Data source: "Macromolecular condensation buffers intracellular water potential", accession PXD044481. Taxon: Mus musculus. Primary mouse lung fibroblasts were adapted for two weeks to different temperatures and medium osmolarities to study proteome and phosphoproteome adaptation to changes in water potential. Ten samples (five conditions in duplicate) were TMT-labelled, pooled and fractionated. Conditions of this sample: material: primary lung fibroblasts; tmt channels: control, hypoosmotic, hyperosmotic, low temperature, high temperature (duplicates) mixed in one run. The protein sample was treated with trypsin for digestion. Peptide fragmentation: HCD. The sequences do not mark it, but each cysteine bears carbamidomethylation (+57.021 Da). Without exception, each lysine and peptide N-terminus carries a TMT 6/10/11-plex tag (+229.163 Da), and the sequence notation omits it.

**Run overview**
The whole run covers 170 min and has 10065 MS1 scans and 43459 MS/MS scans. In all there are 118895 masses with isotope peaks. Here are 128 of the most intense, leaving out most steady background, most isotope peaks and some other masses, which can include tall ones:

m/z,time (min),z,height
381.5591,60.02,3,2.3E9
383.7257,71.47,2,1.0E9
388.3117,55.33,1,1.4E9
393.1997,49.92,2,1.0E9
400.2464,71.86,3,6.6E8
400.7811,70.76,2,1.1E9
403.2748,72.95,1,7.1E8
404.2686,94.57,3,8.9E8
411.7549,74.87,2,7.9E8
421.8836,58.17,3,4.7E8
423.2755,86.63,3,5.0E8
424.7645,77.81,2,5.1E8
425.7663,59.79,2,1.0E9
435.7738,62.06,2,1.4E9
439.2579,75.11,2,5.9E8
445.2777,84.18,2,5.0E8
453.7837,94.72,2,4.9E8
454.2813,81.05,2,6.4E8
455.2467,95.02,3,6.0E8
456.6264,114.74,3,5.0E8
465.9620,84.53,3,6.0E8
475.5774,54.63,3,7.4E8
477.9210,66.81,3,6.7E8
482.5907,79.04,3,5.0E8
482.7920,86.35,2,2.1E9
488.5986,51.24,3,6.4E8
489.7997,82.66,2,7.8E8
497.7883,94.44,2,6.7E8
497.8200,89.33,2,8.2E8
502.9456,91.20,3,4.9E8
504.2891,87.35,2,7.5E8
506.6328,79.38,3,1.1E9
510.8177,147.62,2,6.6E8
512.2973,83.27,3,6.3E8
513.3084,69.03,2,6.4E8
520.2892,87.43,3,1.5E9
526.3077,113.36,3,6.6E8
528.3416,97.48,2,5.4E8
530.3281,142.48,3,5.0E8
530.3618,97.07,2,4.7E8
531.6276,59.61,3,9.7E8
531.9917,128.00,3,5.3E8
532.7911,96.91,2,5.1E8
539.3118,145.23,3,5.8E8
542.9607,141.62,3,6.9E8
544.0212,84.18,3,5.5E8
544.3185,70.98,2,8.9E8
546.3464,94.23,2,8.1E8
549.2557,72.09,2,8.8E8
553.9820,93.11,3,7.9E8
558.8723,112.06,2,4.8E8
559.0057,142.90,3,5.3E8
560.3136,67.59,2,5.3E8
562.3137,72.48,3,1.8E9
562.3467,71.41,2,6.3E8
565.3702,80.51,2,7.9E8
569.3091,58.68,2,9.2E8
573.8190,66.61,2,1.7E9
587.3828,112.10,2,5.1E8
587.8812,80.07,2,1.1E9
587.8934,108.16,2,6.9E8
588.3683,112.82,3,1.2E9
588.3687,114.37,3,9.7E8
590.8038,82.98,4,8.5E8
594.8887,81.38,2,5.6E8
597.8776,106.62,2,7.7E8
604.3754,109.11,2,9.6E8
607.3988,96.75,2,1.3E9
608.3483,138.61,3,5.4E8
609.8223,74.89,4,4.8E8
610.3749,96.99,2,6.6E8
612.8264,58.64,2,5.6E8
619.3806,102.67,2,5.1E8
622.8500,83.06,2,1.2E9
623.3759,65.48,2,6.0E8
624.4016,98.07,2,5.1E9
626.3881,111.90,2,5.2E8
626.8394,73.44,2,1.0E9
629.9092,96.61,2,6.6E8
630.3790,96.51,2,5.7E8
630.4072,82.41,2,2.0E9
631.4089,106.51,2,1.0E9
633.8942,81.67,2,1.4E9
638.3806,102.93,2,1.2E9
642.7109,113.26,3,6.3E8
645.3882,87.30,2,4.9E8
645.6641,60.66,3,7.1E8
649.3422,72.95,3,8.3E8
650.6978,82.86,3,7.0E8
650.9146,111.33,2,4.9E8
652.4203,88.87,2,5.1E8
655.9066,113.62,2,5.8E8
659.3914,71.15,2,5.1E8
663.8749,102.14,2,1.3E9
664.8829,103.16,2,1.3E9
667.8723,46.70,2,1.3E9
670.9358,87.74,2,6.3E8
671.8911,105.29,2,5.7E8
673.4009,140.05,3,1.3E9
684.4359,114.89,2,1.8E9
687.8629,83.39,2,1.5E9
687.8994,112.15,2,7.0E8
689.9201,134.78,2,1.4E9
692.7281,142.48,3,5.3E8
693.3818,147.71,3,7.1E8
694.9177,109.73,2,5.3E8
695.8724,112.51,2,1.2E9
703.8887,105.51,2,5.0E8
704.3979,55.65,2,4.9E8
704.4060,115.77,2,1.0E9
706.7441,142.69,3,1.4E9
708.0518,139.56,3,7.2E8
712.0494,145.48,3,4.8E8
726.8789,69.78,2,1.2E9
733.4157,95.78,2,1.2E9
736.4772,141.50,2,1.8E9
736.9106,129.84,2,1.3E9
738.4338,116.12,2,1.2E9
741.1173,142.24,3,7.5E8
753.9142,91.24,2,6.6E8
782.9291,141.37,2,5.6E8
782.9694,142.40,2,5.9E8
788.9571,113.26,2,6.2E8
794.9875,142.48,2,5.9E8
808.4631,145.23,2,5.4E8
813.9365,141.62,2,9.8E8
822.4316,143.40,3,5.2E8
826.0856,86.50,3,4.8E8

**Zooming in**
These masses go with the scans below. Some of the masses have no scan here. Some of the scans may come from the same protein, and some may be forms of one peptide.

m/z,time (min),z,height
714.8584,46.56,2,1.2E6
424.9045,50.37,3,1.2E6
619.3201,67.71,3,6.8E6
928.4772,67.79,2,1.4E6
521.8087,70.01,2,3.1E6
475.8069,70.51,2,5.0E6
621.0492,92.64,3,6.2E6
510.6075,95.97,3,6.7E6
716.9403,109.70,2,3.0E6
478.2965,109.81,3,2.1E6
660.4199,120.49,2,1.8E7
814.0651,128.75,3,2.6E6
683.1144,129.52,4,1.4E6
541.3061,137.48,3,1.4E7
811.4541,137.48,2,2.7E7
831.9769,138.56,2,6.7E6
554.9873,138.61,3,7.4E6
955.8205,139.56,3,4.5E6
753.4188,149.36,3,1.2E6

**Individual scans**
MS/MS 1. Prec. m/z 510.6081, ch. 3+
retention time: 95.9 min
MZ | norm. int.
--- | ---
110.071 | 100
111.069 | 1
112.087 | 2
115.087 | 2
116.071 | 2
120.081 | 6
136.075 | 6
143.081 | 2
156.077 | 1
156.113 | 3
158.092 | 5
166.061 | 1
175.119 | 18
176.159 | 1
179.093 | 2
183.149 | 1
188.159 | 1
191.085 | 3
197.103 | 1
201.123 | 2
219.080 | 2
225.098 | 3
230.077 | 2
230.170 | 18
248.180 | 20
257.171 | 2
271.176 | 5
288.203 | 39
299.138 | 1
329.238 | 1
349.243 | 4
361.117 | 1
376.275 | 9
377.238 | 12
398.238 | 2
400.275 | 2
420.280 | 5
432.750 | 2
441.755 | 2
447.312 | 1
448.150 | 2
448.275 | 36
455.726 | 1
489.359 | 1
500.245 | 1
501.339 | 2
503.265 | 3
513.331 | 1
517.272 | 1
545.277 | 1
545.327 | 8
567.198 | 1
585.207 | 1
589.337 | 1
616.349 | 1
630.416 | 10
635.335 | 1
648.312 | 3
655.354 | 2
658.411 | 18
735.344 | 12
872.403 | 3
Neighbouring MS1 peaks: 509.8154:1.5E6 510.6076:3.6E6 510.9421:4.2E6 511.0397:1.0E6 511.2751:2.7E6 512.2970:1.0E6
Explained peaks:
175.119 y1 +R
288.203 y2 +L
517.272 y4 +ND
648.312 y5 +M
735.344 y6 +S
872.403 y7 +H
377.238 b1 +F
448.275 b2 +A
545.327 b3 +P
658.411 b4 +L
398.238 b5^2 +H
441.755 b6^2 +S
158.092 y1-NH3
271.176 y2-NH3
500.245 y4-NH3
432.750 b6-H2O^2
349.243 a1
420.280 a2
630.416 a4
191.085 int SM-CO
197.103 int HS-CO
219.080 int SM
225.098 int HS
230.077 int ND
361.117 int MND
448.150 int SMND
110.071 immonium H
112.087 immonium R-NH3
120.081 immonium F
230.170 tag ion
ID: FAPLHSMNDLR (prob. 0.99)

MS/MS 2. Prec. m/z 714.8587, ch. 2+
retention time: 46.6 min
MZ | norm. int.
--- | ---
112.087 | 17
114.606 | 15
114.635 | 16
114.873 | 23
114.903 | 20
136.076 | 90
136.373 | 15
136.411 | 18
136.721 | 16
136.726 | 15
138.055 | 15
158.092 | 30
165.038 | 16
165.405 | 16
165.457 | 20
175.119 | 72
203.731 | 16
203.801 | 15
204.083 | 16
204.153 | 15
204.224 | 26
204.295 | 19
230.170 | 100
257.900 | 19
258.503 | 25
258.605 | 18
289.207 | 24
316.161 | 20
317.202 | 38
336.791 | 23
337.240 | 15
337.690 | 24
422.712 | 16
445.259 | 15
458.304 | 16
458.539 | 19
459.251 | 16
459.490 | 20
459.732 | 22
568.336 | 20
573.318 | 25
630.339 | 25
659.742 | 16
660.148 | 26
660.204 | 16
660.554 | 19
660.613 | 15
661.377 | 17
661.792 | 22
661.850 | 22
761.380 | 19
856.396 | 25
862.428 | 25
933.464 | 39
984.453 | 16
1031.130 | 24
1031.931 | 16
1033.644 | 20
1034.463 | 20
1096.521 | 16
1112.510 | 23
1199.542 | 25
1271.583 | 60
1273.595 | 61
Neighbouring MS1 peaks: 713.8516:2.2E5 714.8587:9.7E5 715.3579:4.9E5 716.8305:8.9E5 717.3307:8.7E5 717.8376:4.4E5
Explained peaks:
175.119 y1 +R
856.396 y8
984.453 y9 +Q
1112.510 y10 +Q
317.202 b1 +S
445.259 b2 +Q
573.318 b3 +Q
630.339 b4 +G
761.380 b5 +M
862.428 b6 +T
933.464 b7 +A
1096.521 b8 +Y
158.092 y1-NH3
316.161 y3-NH3
289.207 a1
112.087 immonium R-NH3
136.076 immonium Y
230.170 tag ion
ID: SQQGMTAYGTR (prob. 0.99)

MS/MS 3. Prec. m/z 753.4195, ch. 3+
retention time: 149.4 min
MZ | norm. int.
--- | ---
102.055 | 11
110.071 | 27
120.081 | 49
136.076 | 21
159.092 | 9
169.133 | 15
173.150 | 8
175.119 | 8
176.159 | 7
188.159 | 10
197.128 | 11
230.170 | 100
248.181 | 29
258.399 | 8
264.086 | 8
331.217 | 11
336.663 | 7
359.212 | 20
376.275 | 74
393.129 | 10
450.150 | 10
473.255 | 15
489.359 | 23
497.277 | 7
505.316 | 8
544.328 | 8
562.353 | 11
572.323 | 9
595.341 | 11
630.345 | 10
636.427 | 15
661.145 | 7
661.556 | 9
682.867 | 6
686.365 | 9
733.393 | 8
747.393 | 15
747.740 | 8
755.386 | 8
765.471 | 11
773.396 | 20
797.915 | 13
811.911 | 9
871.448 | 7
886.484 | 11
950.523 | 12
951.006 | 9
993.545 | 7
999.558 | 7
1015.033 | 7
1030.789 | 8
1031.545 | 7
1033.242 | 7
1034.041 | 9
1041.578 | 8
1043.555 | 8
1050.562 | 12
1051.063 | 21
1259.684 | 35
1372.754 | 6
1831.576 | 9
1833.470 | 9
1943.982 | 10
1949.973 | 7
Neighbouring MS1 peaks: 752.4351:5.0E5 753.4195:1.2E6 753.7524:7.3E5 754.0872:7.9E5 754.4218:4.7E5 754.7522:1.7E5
Explained peaks:
376.275 y1 +K
489.359 y2 +L
636.427 y3 +F
765.471 y4 +E
1259.684 y8
630.345 y8^2
1372.754 y9 +L
950.523 y14^2
359.212 b1 +E
473.255 b2 +N
572.323 b3 +V
686.365 b4 +N
773.396 b5 +S
886.484 b6 +L
999.558 b7 +L
755.386 b5-H2O
331.217 a1
544.328 a3
747.740 prec-NH3^3
102.055 immonium E
120.081 immonium F
230.170 tag ion
ID: ENVNSLLPVFEEFLK with a sodium ion in place of a proton (+21.982 Da) (unlocalised) (prob. 0.90)

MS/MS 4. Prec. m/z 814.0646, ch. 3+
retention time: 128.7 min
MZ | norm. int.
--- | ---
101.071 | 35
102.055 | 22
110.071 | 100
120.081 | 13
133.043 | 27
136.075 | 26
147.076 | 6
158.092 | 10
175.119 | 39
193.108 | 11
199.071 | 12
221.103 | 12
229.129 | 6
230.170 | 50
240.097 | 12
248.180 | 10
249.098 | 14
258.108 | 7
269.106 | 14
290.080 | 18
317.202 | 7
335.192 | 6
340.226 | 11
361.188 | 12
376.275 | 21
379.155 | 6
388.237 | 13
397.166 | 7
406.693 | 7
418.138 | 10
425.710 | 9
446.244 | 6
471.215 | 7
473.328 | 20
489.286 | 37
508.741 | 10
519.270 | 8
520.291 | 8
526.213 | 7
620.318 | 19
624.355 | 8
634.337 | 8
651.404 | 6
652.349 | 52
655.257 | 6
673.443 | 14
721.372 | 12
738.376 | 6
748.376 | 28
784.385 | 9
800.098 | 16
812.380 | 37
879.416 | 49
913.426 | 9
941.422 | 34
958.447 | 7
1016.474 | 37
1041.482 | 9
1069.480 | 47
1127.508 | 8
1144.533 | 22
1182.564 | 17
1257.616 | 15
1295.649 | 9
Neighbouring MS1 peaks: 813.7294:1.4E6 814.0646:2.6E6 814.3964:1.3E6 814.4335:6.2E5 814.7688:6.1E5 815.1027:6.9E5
Explained peaks:
175.119 y1 +R
519.270 y5
620.318 y6 +T
748.376 y7 +Q
879.416 y8 +M
1016.474 y9 +H
508.741 y9^2
1144.533 y10 +Q
1257.616 y11 +L
317.202 b1 +S
388.237 b2 +A
489.286 b3 +T
652.349 b4 +Y
812.380 b5 +C
941.422 b6 +E
1069.480 b7 +Q
1182.564 b8 +L
1295.649 b9 +L
158.092 y1-NH3
229.129 y2-NH3
1127.508 y10-NH3
634.337 b4-H2O
624.355 a4
784.385 a5
913.426 a6
1041.482 a7
240.097 int EQ-H2O
258.108 int EQ
269.106 int HM
290.080 int CE
397.166 int QHM
418.138 int CEQ
101.071 immonium Q
102.055 immonium E
110.071 immonium H
133.043 immonium C(cam)
136.075 immonium Y
230.170 tag ion
ID: SATYCEQLLQHMQTMAAAR via the M+1 peak (prob. 0.99)

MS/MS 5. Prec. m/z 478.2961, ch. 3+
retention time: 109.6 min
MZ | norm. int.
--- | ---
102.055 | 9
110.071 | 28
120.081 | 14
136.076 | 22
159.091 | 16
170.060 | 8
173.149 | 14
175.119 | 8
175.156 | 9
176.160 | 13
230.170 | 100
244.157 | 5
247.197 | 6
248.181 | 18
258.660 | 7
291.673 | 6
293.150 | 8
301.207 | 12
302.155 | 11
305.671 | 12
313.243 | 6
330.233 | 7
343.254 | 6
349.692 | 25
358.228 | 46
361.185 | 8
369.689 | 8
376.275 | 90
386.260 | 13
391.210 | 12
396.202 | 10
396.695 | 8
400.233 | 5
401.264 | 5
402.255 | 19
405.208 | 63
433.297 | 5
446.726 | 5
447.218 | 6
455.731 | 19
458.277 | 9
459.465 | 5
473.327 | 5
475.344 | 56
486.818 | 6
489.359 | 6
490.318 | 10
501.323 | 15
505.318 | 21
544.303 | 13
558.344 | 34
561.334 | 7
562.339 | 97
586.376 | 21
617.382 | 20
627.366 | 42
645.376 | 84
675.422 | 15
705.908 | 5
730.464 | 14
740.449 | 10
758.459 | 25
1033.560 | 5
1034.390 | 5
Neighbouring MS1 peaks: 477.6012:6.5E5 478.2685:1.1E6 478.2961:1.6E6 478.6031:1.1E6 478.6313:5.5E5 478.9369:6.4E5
Explained peaks:
376.275 y1 +K
505.318 y2 +E
562.339 y3 +G
675.422 y4 +L
301.207 b1 +A
402.255 b2 +T
501.323 b3 +V
558.344 b4 +G
645.376 b5 +S
758.459 b6 +L
244.157 y2-H2O^2
627.366 b5-H2O
740.449 b6-H2O
473.327 a3
617.382 a5
730.464 a6
102.055 immonium E
230.170 tag ion
ID: ATVGSLLGEK (prob. 0.99)

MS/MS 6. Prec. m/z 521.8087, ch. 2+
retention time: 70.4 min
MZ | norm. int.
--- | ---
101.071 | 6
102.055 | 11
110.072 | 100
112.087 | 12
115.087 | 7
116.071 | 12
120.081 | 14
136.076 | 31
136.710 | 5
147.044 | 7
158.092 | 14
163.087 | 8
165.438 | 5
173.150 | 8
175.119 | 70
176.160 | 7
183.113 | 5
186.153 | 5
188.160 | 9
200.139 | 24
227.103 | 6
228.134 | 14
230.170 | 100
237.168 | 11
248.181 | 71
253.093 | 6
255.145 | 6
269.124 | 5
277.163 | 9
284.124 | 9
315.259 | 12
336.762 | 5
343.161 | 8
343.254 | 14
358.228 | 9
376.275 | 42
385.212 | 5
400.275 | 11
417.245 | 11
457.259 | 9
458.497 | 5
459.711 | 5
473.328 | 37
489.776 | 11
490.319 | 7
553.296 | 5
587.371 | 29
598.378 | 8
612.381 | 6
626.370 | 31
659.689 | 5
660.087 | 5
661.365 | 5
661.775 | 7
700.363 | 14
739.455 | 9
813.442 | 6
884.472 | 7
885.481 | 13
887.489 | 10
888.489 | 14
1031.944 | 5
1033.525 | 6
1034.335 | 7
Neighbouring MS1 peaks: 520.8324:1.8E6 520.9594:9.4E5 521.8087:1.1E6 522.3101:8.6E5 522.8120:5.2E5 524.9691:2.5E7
Explained peaks:
175.119 y1 +R
417.245 y3 +IE
700.363 y6 +GPE
343.254 b1 +L
400.275 b2 +G
626.370 b4 +PE
739.455 b5 +I
158.092 y1-NH3
315.259 a1
598.378 a4
102.055 immonium E
112.087 immonium R-NH3
230.170 tag ion
ID: LGPEIER (prob. 0.95)

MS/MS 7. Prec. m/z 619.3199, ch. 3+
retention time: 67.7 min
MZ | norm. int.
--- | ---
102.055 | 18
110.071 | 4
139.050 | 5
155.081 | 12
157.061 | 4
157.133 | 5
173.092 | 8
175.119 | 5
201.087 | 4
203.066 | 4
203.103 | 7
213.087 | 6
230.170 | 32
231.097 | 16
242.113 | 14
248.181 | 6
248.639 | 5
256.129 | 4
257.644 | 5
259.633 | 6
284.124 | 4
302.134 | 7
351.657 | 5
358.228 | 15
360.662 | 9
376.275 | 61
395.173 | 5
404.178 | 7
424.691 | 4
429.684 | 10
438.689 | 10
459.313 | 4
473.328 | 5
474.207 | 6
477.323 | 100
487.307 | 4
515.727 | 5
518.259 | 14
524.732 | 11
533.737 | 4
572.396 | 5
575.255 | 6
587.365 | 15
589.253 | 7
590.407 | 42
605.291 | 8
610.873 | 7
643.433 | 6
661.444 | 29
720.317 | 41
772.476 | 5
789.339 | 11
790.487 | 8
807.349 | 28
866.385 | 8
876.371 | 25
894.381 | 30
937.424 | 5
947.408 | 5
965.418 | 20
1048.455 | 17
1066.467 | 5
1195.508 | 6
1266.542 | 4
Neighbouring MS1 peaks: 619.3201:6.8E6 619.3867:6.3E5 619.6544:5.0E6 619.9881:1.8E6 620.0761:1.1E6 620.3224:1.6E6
Explained peaks:
376.275 y1 +K
477.323 y2 +T
590.407 y3 +L
661.444 y4 +A
790.487 y5 +E
358.228 b1 +Q
518.259 b2 +C
605.291 b3 +S
720.317 b4 +D
807.349 b5 +S
894.381 b6 +S
965.418 b7 +A
1066.467 b8 +T
1195.508 b9 +E
1266.542 b10 +A
459.313 y2-H2O
572.396 y3-H2O
643.433 y4-H2O
772.476 y5-H2O
789.339 b5-H2O
876.371 b6-H2O
947.408 b7-H2O
1048.455 b8-H2O
866.385 a6
937.424 a7
155.081 int AT-H2O
173.092 int AT
201.087 int EA
203.066 int SD
203.103 int TE-CO
213.087 int TE-H2O
231.097 int TE
284.124 int ATE-H2O
302.134 int ATE
102.055 immonium E
230.170 tag ion
ID: QCSDSSATEALTK (prob. 0.99)

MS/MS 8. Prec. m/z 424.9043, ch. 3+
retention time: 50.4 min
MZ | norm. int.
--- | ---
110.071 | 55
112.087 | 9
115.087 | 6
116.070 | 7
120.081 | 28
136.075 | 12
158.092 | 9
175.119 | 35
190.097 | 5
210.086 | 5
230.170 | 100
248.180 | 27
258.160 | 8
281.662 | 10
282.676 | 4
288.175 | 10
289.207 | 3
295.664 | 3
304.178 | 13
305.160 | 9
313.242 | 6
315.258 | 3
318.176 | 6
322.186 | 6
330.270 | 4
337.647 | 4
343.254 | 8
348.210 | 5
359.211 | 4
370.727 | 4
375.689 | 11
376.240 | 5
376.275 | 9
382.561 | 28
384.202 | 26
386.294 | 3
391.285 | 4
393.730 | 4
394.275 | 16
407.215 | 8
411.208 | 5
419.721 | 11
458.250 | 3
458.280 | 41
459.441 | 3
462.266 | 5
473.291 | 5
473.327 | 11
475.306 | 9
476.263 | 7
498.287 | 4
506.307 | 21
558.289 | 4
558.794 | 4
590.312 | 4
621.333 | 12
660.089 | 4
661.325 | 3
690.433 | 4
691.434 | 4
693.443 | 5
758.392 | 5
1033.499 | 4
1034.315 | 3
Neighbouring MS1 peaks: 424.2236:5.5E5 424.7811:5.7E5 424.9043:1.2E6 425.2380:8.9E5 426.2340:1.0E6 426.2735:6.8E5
Explained peaks:
175.119 y1 +R
322.186 y2 +F
506.307 y4 +AI
621.333 y5 +D
758.392 y6 +H
359.211 b1 +E
258.160 b2^2 +R
384.202 b4^2 +HD
419.721 b5^2 +A
476.263 b6^2 +I
158.092 y1-NH3
304.178 y2-H2O
305.160 y2-NH3
498.287 b2-NH3
318.176 b3-NH3^2
375.689 b4-NH3^2
411.208 b5-NH3^2
110.071 immonium H
112.087 immonium R-NH3
120.081 immonium F
230.170 tag ion
ID: ERHDAIFR (prob. 0.99)

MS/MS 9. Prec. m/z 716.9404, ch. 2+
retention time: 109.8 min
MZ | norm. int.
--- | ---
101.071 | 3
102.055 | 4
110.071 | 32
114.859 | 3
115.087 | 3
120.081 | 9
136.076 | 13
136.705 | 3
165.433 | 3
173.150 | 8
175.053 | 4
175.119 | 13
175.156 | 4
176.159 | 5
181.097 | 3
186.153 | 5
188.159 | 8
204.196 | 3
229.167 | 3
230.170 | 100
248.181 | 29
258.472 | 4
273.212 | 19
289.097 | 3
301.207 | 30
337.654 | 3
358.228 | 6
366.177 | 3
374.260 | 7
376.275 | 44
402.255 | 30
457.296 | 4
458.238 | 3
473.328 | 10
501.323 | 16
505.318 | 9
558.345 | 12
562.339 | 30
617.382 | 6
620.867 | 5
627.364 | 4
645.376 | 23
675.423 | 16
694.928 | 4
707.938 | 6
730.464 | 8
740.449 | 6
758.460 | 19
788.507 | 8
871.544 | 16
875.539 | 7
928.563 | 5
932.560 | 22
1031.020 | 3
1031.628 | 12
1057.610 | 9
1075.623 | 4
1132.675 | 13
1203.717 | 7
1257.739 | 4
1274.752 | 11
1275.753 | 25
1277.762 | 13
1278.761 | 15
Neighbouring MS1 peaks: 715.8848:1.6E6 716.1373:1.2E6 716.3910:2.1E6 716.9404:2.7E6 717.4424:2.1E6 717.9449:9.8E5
The same neutral mass as scan 5, at another charge and at about the same time. Shared peaks include scan 5's b3, b4, b5, b6, y1, y2, y3 and y4.
Explained peaks:
376.275 y1 +K
505.318 y2 +E
562.339 y3 +G
675.423 y4 +L
788.507 y5 +L
875.539 y6 +S
932.560 y7 +G
1031.628 y8 +V
1132.675 y9 +T
301.207 b1 +A
402.255 b2 +T
501.323 b3 +V
558.345 b4 +G
645.376 b5 +S
758.460 b6 +L
871.544 b7 +L
928.563 b8 +G
1057.610 b9 +E
627.364 b5-H2O
740.449 b6-H2O
273.212 a1
374.260 a2
473.328 a3
617.382 a5
730.464 a6
707.938 prec-H2O^2
102.055 immonium E
230.170 tag ion
ID: ATVGSLLGEK (prob. 0.99)

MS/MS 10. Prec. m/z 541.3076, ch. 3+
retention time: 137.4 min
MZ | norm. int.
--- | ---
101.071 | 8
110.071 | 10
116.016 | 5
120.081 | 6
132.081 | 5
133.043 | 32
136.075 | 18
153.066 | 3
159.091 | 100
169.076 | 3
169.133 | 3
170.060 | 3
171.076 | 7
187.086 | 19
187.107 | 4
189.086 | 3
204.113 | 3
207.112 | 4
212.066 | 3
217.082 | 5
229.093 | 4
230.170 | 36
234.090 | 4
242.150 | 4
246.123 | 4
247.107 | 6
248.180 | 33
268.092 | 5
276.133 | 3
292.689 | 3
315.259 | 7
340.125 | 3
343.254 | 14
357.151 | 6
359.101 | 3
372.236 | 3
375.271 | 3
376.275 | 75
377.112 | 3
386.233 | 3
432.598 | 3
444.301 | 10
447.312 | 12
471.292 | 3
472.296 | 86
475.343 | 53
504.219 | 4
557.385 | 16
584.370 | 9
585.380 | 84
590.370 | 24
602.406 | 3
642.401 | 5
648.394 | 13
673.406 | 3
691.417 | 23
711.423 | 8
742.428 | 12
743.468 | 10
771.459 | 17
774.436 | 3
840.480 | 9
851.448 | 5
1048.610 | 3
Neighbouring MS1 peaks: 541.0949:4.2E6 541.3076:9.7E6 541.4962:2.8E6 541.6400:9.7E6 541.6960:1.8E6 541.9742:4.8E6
Explained peaks:
376.275 y1 +K
475.343 y2 +V
590.370 y3 +D
691.417 y4 +T
851.448 y5 +C
343.254 b1 +L
472.296 b2 +E
585.380 b3 +L
771.459 b4 +W
673.406 y4-H2O
315.259 a1
444.301 a2
557.385 a3
743.468 a4
189.086 int TD-CO
217.082 int TD
359.101 int CTD-H2O
377.112 int CTD
133.043 immonium C(cam)
159.091 immonium W
230.170 tag ion
ID: LELWCTDVK (prob. 0.99)

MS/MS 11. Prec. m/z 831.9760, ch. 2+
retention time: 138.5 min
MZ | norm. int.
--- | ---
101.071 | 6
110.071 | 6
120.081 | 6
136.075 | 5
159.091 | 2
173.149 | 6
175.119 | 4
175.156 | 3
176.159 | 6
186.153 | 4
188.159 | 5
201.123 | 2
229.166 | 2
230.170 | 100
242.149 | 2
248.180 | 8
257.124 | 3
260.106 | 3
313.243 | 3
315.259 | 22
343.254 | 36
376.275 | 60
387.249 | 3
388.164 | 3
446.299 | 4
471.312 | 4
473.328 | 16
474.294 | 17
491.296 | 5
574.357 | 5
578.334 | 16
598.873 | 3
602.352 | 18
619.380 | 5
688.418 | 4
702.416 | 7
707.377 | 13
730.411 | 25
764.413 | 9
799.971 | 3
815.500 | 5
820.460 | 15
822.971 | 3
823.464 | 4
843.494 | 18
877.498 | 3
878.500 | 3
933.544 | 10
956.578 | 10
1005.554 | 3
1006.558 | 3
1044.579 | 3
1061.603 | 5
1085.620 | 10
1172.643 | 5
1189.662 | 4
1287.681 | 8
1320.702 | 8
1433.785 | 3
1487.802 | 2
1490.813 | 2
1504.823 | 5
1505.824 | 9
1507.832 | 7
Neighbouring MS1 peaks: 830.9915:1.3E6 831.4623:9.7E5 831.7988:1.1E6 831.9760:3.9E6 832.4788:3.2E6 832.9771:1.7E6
Explained peaks:
376.275 y1 +K
578.334 y3 +SD
707.377 y4 +E
820.460 y5 +L
933.544 y6 +L
1061.603 y7 +Q
1189.662 y8 +Q
1320.702 y9 +M
343.254 b1 +L
474.294 b2 +M
602.352 b3 +Q
730.411 b4 +Q
843.494 b5 +L
956.578 b6 +L
1085.620 b7 +E
1172.643 b8 +S
1287.681 b9 +D
1044.579 y7-NH3
315.259 a1
446.299 a2
574.357 a3
702.416 a4
815.500 a5
822.971 prec-H2O^2
823.464 prec-NH3^2
242.149 int QL
257.124 int QQ
260.106 int MQ
388.164 int MQQ
101.071 immonium Q
230.170 tag ion
ID: LMQQLLESDK (prob. 0.99)

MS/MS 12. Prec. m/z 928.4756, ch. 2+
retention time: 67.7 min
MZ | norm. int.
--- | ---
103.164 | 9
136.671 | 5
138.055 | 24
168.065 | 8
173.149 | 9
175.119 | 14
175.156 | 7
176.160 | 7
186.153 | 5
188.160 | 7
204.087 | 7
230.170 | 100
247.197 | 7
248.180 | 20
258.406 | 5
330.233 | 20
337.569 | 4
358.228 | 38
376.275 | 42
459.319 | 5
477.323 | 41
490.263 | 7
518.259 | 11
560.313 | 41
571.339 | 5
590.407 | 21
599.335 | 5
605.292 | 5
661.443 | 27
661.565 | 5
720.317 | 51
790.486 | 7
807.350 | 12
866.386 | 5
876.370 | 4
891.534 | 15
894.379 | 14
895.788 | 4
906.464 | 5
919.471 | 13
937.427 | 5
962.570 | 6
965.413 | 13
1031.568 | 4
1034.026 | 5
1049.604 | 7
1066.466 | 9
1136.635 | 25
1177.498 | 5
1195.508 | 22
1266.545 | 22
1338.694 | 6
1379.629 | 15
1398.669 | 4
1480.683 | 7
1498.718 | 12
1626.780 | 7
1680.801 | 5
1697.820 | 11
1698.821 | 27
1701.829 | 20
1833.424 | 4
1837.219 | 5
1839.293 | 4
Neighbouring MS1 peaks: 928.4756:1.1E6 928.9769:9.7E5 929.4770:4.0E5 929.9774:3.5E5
Same neutral mass as scan 7, at another charge and at about the same time. Shared peaks include that scan's b8, b9, b10, y1, y2, y3, y4 and y5.
Explained peaks:
376.275 y1 +K
477.323 y2 +T
590.407 y3 +L
661.443 y4 +A
790.486 y5 +E
891.534 y6 +T
962.570 y7 +A
1049.604 y8 +S
1136.635 y9 +S
1338.694 y11 +SD
1498.718 y12 +C
358.228 b1 +Q
518.259 b2 +C
605.292 b3 +S
720.317 b4 +D
807.350 b5 +S
894.379 b6 +S
965.413 b7 +A
1066.466 b8 +T
1195.508 b9 +E
1266.545 b10 +A
1379.629 b11 +L
1480.683 b12 +T
560.313 y9-NH3^2
876.370 b6-H2O
1177.498 b9-H2O
330.233 a1
490.263 a2
866.386 a6
937.427 a7
919.471 prec-H2O^2
230.170 tag ion
ID: QCSDSSATEALTK (prob. 0.99)

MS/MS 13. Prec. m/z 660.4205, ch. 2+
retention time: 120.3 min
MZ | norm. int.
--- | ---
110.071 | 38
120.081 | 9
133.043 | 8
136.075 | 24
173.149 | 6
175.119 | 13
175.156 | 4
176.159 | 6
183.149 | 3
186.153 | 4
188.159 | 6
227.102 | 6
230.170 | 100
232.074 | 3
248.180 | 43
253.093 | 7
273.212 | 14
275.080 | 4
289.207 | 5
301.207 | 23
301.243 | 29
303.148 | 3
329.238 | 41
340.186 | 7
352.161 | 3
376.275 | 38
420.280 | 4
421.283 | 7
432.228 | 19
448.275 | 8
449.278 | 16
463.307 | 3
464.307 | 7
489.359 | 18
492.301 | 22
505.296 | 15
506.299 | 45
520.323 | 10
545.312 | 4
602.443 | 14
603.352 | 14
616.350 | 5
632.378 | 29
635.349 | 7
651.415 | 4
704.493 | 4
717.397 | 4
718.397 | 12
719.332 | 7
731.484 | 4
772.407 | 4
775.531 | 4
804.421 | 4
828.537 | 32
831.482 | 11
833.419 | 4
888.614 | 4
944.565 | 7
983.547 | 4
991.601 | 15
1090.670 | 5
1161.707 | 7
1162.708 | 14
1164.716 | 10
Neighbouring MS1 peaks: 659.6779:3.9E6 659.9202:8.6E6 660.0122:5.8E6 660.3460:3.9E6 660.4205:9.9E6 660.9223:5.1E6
Explained peaks:
376.275 y1 +K
489.359 y2 +L
602.443 y3 +L
731.484 y4 +E
828.537 y5 +P
991.601 y6 +Y
329.238 b1 +V
492.301 b2 +Y
718.397 b4 +PE
831.482 b5 +L
944.565 b6 +L
301.243 a1
464.307 a2
651.415 prec-H2O^2
340.186 int PEL
136.075 immonium Y
230.170 tag ion
ID: VYPELLK (prob. 0.99)

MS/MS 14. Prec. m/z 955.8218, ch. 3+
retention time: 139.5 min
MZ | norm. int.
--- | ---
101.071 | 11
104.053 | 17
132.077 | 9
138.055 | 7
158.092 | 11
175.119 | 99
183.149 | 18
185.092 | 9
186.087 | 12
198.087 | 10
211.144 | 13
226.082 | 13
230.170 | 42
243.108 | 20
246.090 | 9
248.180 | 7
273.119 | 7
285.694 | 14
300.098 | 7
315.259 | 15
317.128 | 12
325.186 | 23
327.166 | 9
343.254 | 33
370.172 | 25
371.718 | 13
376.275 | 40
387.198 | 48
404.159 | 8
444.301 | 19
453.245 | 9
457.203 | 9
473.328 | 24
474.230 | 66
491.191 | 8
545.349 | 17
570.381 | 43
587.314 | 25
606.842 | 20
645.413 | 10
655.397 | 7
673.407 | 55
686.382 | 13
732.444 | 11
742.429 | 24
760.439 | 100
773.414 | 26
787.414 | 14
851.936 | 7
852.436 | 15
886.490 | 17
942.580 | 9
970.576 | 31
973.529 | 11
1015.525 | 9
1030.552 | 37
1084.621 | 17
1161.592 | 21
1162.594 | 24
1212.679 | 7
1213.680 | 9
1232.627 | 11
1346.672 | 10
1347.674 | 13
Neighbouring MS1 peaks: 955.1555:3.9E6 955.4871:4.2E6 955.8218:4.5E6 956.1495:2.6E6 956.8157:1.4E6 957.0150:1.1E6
Explained peaks:
175.119 y1 +R
387.198 y3 +PD
474.230 y4 +S
587.314 y5 +L
686.382 y6 +V
773.414 y7 +S
886.490 y8 +L
973.529 y9 +S
1030.552 y10 +G
1161.592 y11 +M
1232.627 y12 +A
1346.672 y13 +N
343.254 b1 +I
444.301 b2 +T
545.349 b3 +T
673.407 b4 +Q
760.439 b5 +S
970.576 b7 +PL
1084.621 b8 +N
1212.679 b9 +Q
158.092 y1-NH3
273.119 y2-NH3
370.172 y3-NH3
457.203 y4-NH3
655.397 b4-H2O
742.429 b5-H2O
315.259 a1
645.413 a4
732.444 a5
942.580 a7
183.149 int PL-CO
185.092 int SP
186.087 int NA
211.144 int PL
243.108 int NQ
246.090 int MN
317.128 int MNA
325.186 int PLN
404.159 int SMNA
453.245 int PLNQ
101.071 immonium Q
104.053 immonium M
230.170 tag ion
1162.594 y11 iso1
1213.680 b9 iso1
1347.674 y13 iso1
ID: ITTQSPLNQSSMNAMGSLSVLSPDR via the M+2 peak (prob. 0.99)

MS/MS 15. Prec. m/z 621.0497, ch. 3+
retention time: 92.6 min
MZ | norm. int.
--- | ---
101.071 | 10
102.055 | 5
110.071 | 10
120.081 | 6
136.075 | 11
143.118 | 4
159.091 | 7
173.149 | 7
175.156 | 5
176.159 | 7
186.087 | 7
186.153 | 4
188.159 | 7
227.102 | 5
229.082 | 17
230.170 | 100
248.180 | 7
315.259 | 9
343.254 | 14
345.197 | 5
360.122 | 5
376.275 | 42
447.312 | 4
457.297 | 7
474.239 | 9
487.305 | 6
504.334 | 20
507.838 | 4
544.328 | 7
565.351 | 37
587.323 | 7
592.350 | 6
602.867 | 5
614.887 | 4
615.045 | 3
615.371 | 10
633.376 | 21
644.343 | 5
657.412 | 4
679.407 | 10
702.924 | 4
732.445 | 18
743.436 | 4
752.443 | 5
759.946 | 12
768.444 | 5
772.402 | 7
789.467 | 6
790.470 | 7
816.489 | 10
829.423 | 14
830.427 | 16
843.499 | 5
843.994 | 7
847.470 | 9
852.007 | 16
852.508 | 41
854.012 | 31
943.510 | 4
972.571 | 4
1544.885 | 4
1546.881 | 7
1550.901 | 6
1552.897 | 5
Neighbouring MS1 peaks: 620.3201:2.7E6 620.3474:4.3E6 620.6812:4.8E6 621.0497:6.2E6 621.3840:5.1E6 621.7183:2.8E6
Explained peaks:
376.275 y1 +K
504.334 y2 +Q
633.376 y3 +E
732.445 y4 +V
847.470 y5 +D
602.867 y6^2 +K
702.924 y8^2 +SI
759.946 y9^2 +N
343.254 b1 +L
457.297 b2 +N
544.328 b3 +S
657.412 b4 +I
507.838 b5^2 +K
565.351 b6^2 +D
614.887 b7^2 +V
679.407 b8^2 +E
743.436 b9^2 +Q
487.305 y2-NH3
315.259 a1
615.045 prec-H2O^3
615.371 prec-NH3^3
101.071 immonium Q
102.055 immonium E
230.170 tag ion
ID: LNSIKDVEQK (prob. 0.99)

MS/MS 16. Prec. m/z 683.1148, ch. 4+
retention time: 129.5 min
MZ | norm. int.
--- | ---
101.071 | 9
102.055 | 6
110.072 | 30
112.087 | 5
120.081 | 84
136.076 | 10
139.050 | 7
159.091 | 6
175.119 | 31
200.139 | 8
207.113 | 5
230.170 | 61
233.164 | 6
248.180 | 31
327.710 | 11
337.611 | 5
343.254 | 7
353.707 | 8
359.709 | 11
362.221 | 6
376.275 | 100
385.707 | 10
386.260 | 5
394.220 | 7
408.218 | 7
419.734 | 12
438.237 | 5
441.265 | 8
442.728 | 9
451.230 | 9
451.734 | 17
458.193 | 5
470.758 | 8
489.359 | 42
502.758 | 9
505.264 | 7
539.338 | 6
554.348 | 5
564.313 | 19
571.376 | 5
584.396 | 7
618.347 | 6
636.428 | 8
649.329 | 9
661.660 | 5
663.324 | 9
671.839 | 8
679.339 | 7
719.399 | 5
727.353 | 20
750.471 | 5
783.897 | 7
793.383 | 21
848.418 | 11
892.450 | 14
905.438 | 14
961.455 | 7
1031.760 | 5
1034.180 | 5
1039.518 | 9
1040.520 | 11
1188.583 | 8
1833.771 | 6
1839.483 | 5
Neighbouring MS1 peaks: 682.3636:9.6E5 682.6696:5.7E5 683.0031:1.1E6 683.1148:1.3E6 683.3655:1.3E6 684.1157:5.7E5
Explained peaks:
376.275 y1 +K
489.359 y2 +I
636.428 y3 +F
750.471 y4 +N
1188.583 b8
663.324 b9^2 +H
727.353 b10^2 +Q
783.897 b11^2 +L
848.418 b12^2 +E
905.438 b13^2 +N
101.071 immonium Q
102.055 immonium E
110.072 immonium H
120.081 immonium F
159.091 immonium W
230.170 tag ion
ID: VNESTQNWHQLENIGNFIK (prob. 0.99)

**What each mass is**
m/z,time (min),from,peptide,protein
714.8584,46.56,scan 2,SQQGMTAYGTR,Cnn1
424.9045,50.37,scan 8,ERHDAIFR,Eif4g2
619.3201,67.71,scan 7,QCSDSSATEALTK,Gcn1
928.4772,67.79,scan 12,QCSDSSATEALTK,Gcn1
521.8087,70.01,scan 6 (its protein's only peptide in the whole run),LGPEIER,St6galnac6 (rests on one peptide)
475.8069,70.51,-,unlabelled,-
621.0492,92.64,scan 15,LNSIKDVEQK,Abce1
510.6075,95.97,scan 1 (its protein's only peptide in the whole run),FAPLHSMNDLR,Coq3 (rests on one peptide)
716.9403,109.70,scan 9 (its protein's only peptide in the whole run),ATVGSLLGEK,Heatr5b (rests on one peptide)
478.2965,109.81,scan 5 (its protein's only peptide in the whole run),ATVGSLLGEK,Heatr5b (rests on one peptide)
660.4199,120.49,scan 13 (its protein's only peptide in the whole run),VYPELLK,Dnaaf5 (rests on one peptide)
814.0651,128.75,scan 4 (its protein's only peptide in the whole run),SATYCEQLLQHMQTMAAAR via the M+1 peak,Dnaaf5 (rests on one peptide)
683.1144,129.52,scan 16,VNESTQNWHQLENIGNFIK,Cnn1
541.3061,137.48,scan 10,LELWCTDVK,Psmd13
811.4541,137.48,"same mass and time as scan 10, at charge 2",LELWCTDVK,Psmd13
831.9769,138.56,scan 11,LMQQLLESDK,Gcn1
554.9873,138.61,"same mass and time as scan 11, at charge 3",LMQQLLESDK,Gcn1
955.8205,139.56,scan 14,ITTQSPLNQSSMNAMGSLSVLSPDR via the M+2 peak,Gcn1
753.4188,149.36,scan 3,ENVNSLLPVFEEFLK + a sodium ion in place of a proton (+21.982 Da) (site open),Gcn1

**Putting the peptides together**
- Scans 2 and 16: 2 peptides of Calponin-1 (Cnn1, Q08091). These scans cover residues 75-93 and 175-185 of its 297 residues.
- Scans 3, 7, 11, 12 and 14: 4 peptides of Stalled ribosome sensor GCN1 (Gcn1, E9PVA8). These scans cover residues 328-340, 713-737, 1290-1304 and 1381-1390 of its 2671 residues.
- Scans 4 and 13: 2 peptides of Dynein axonemal assembly factor 5 (Dnaaf5, B9EJR8). These scans cover residues 742-748 and 835-853 of its 853 residues.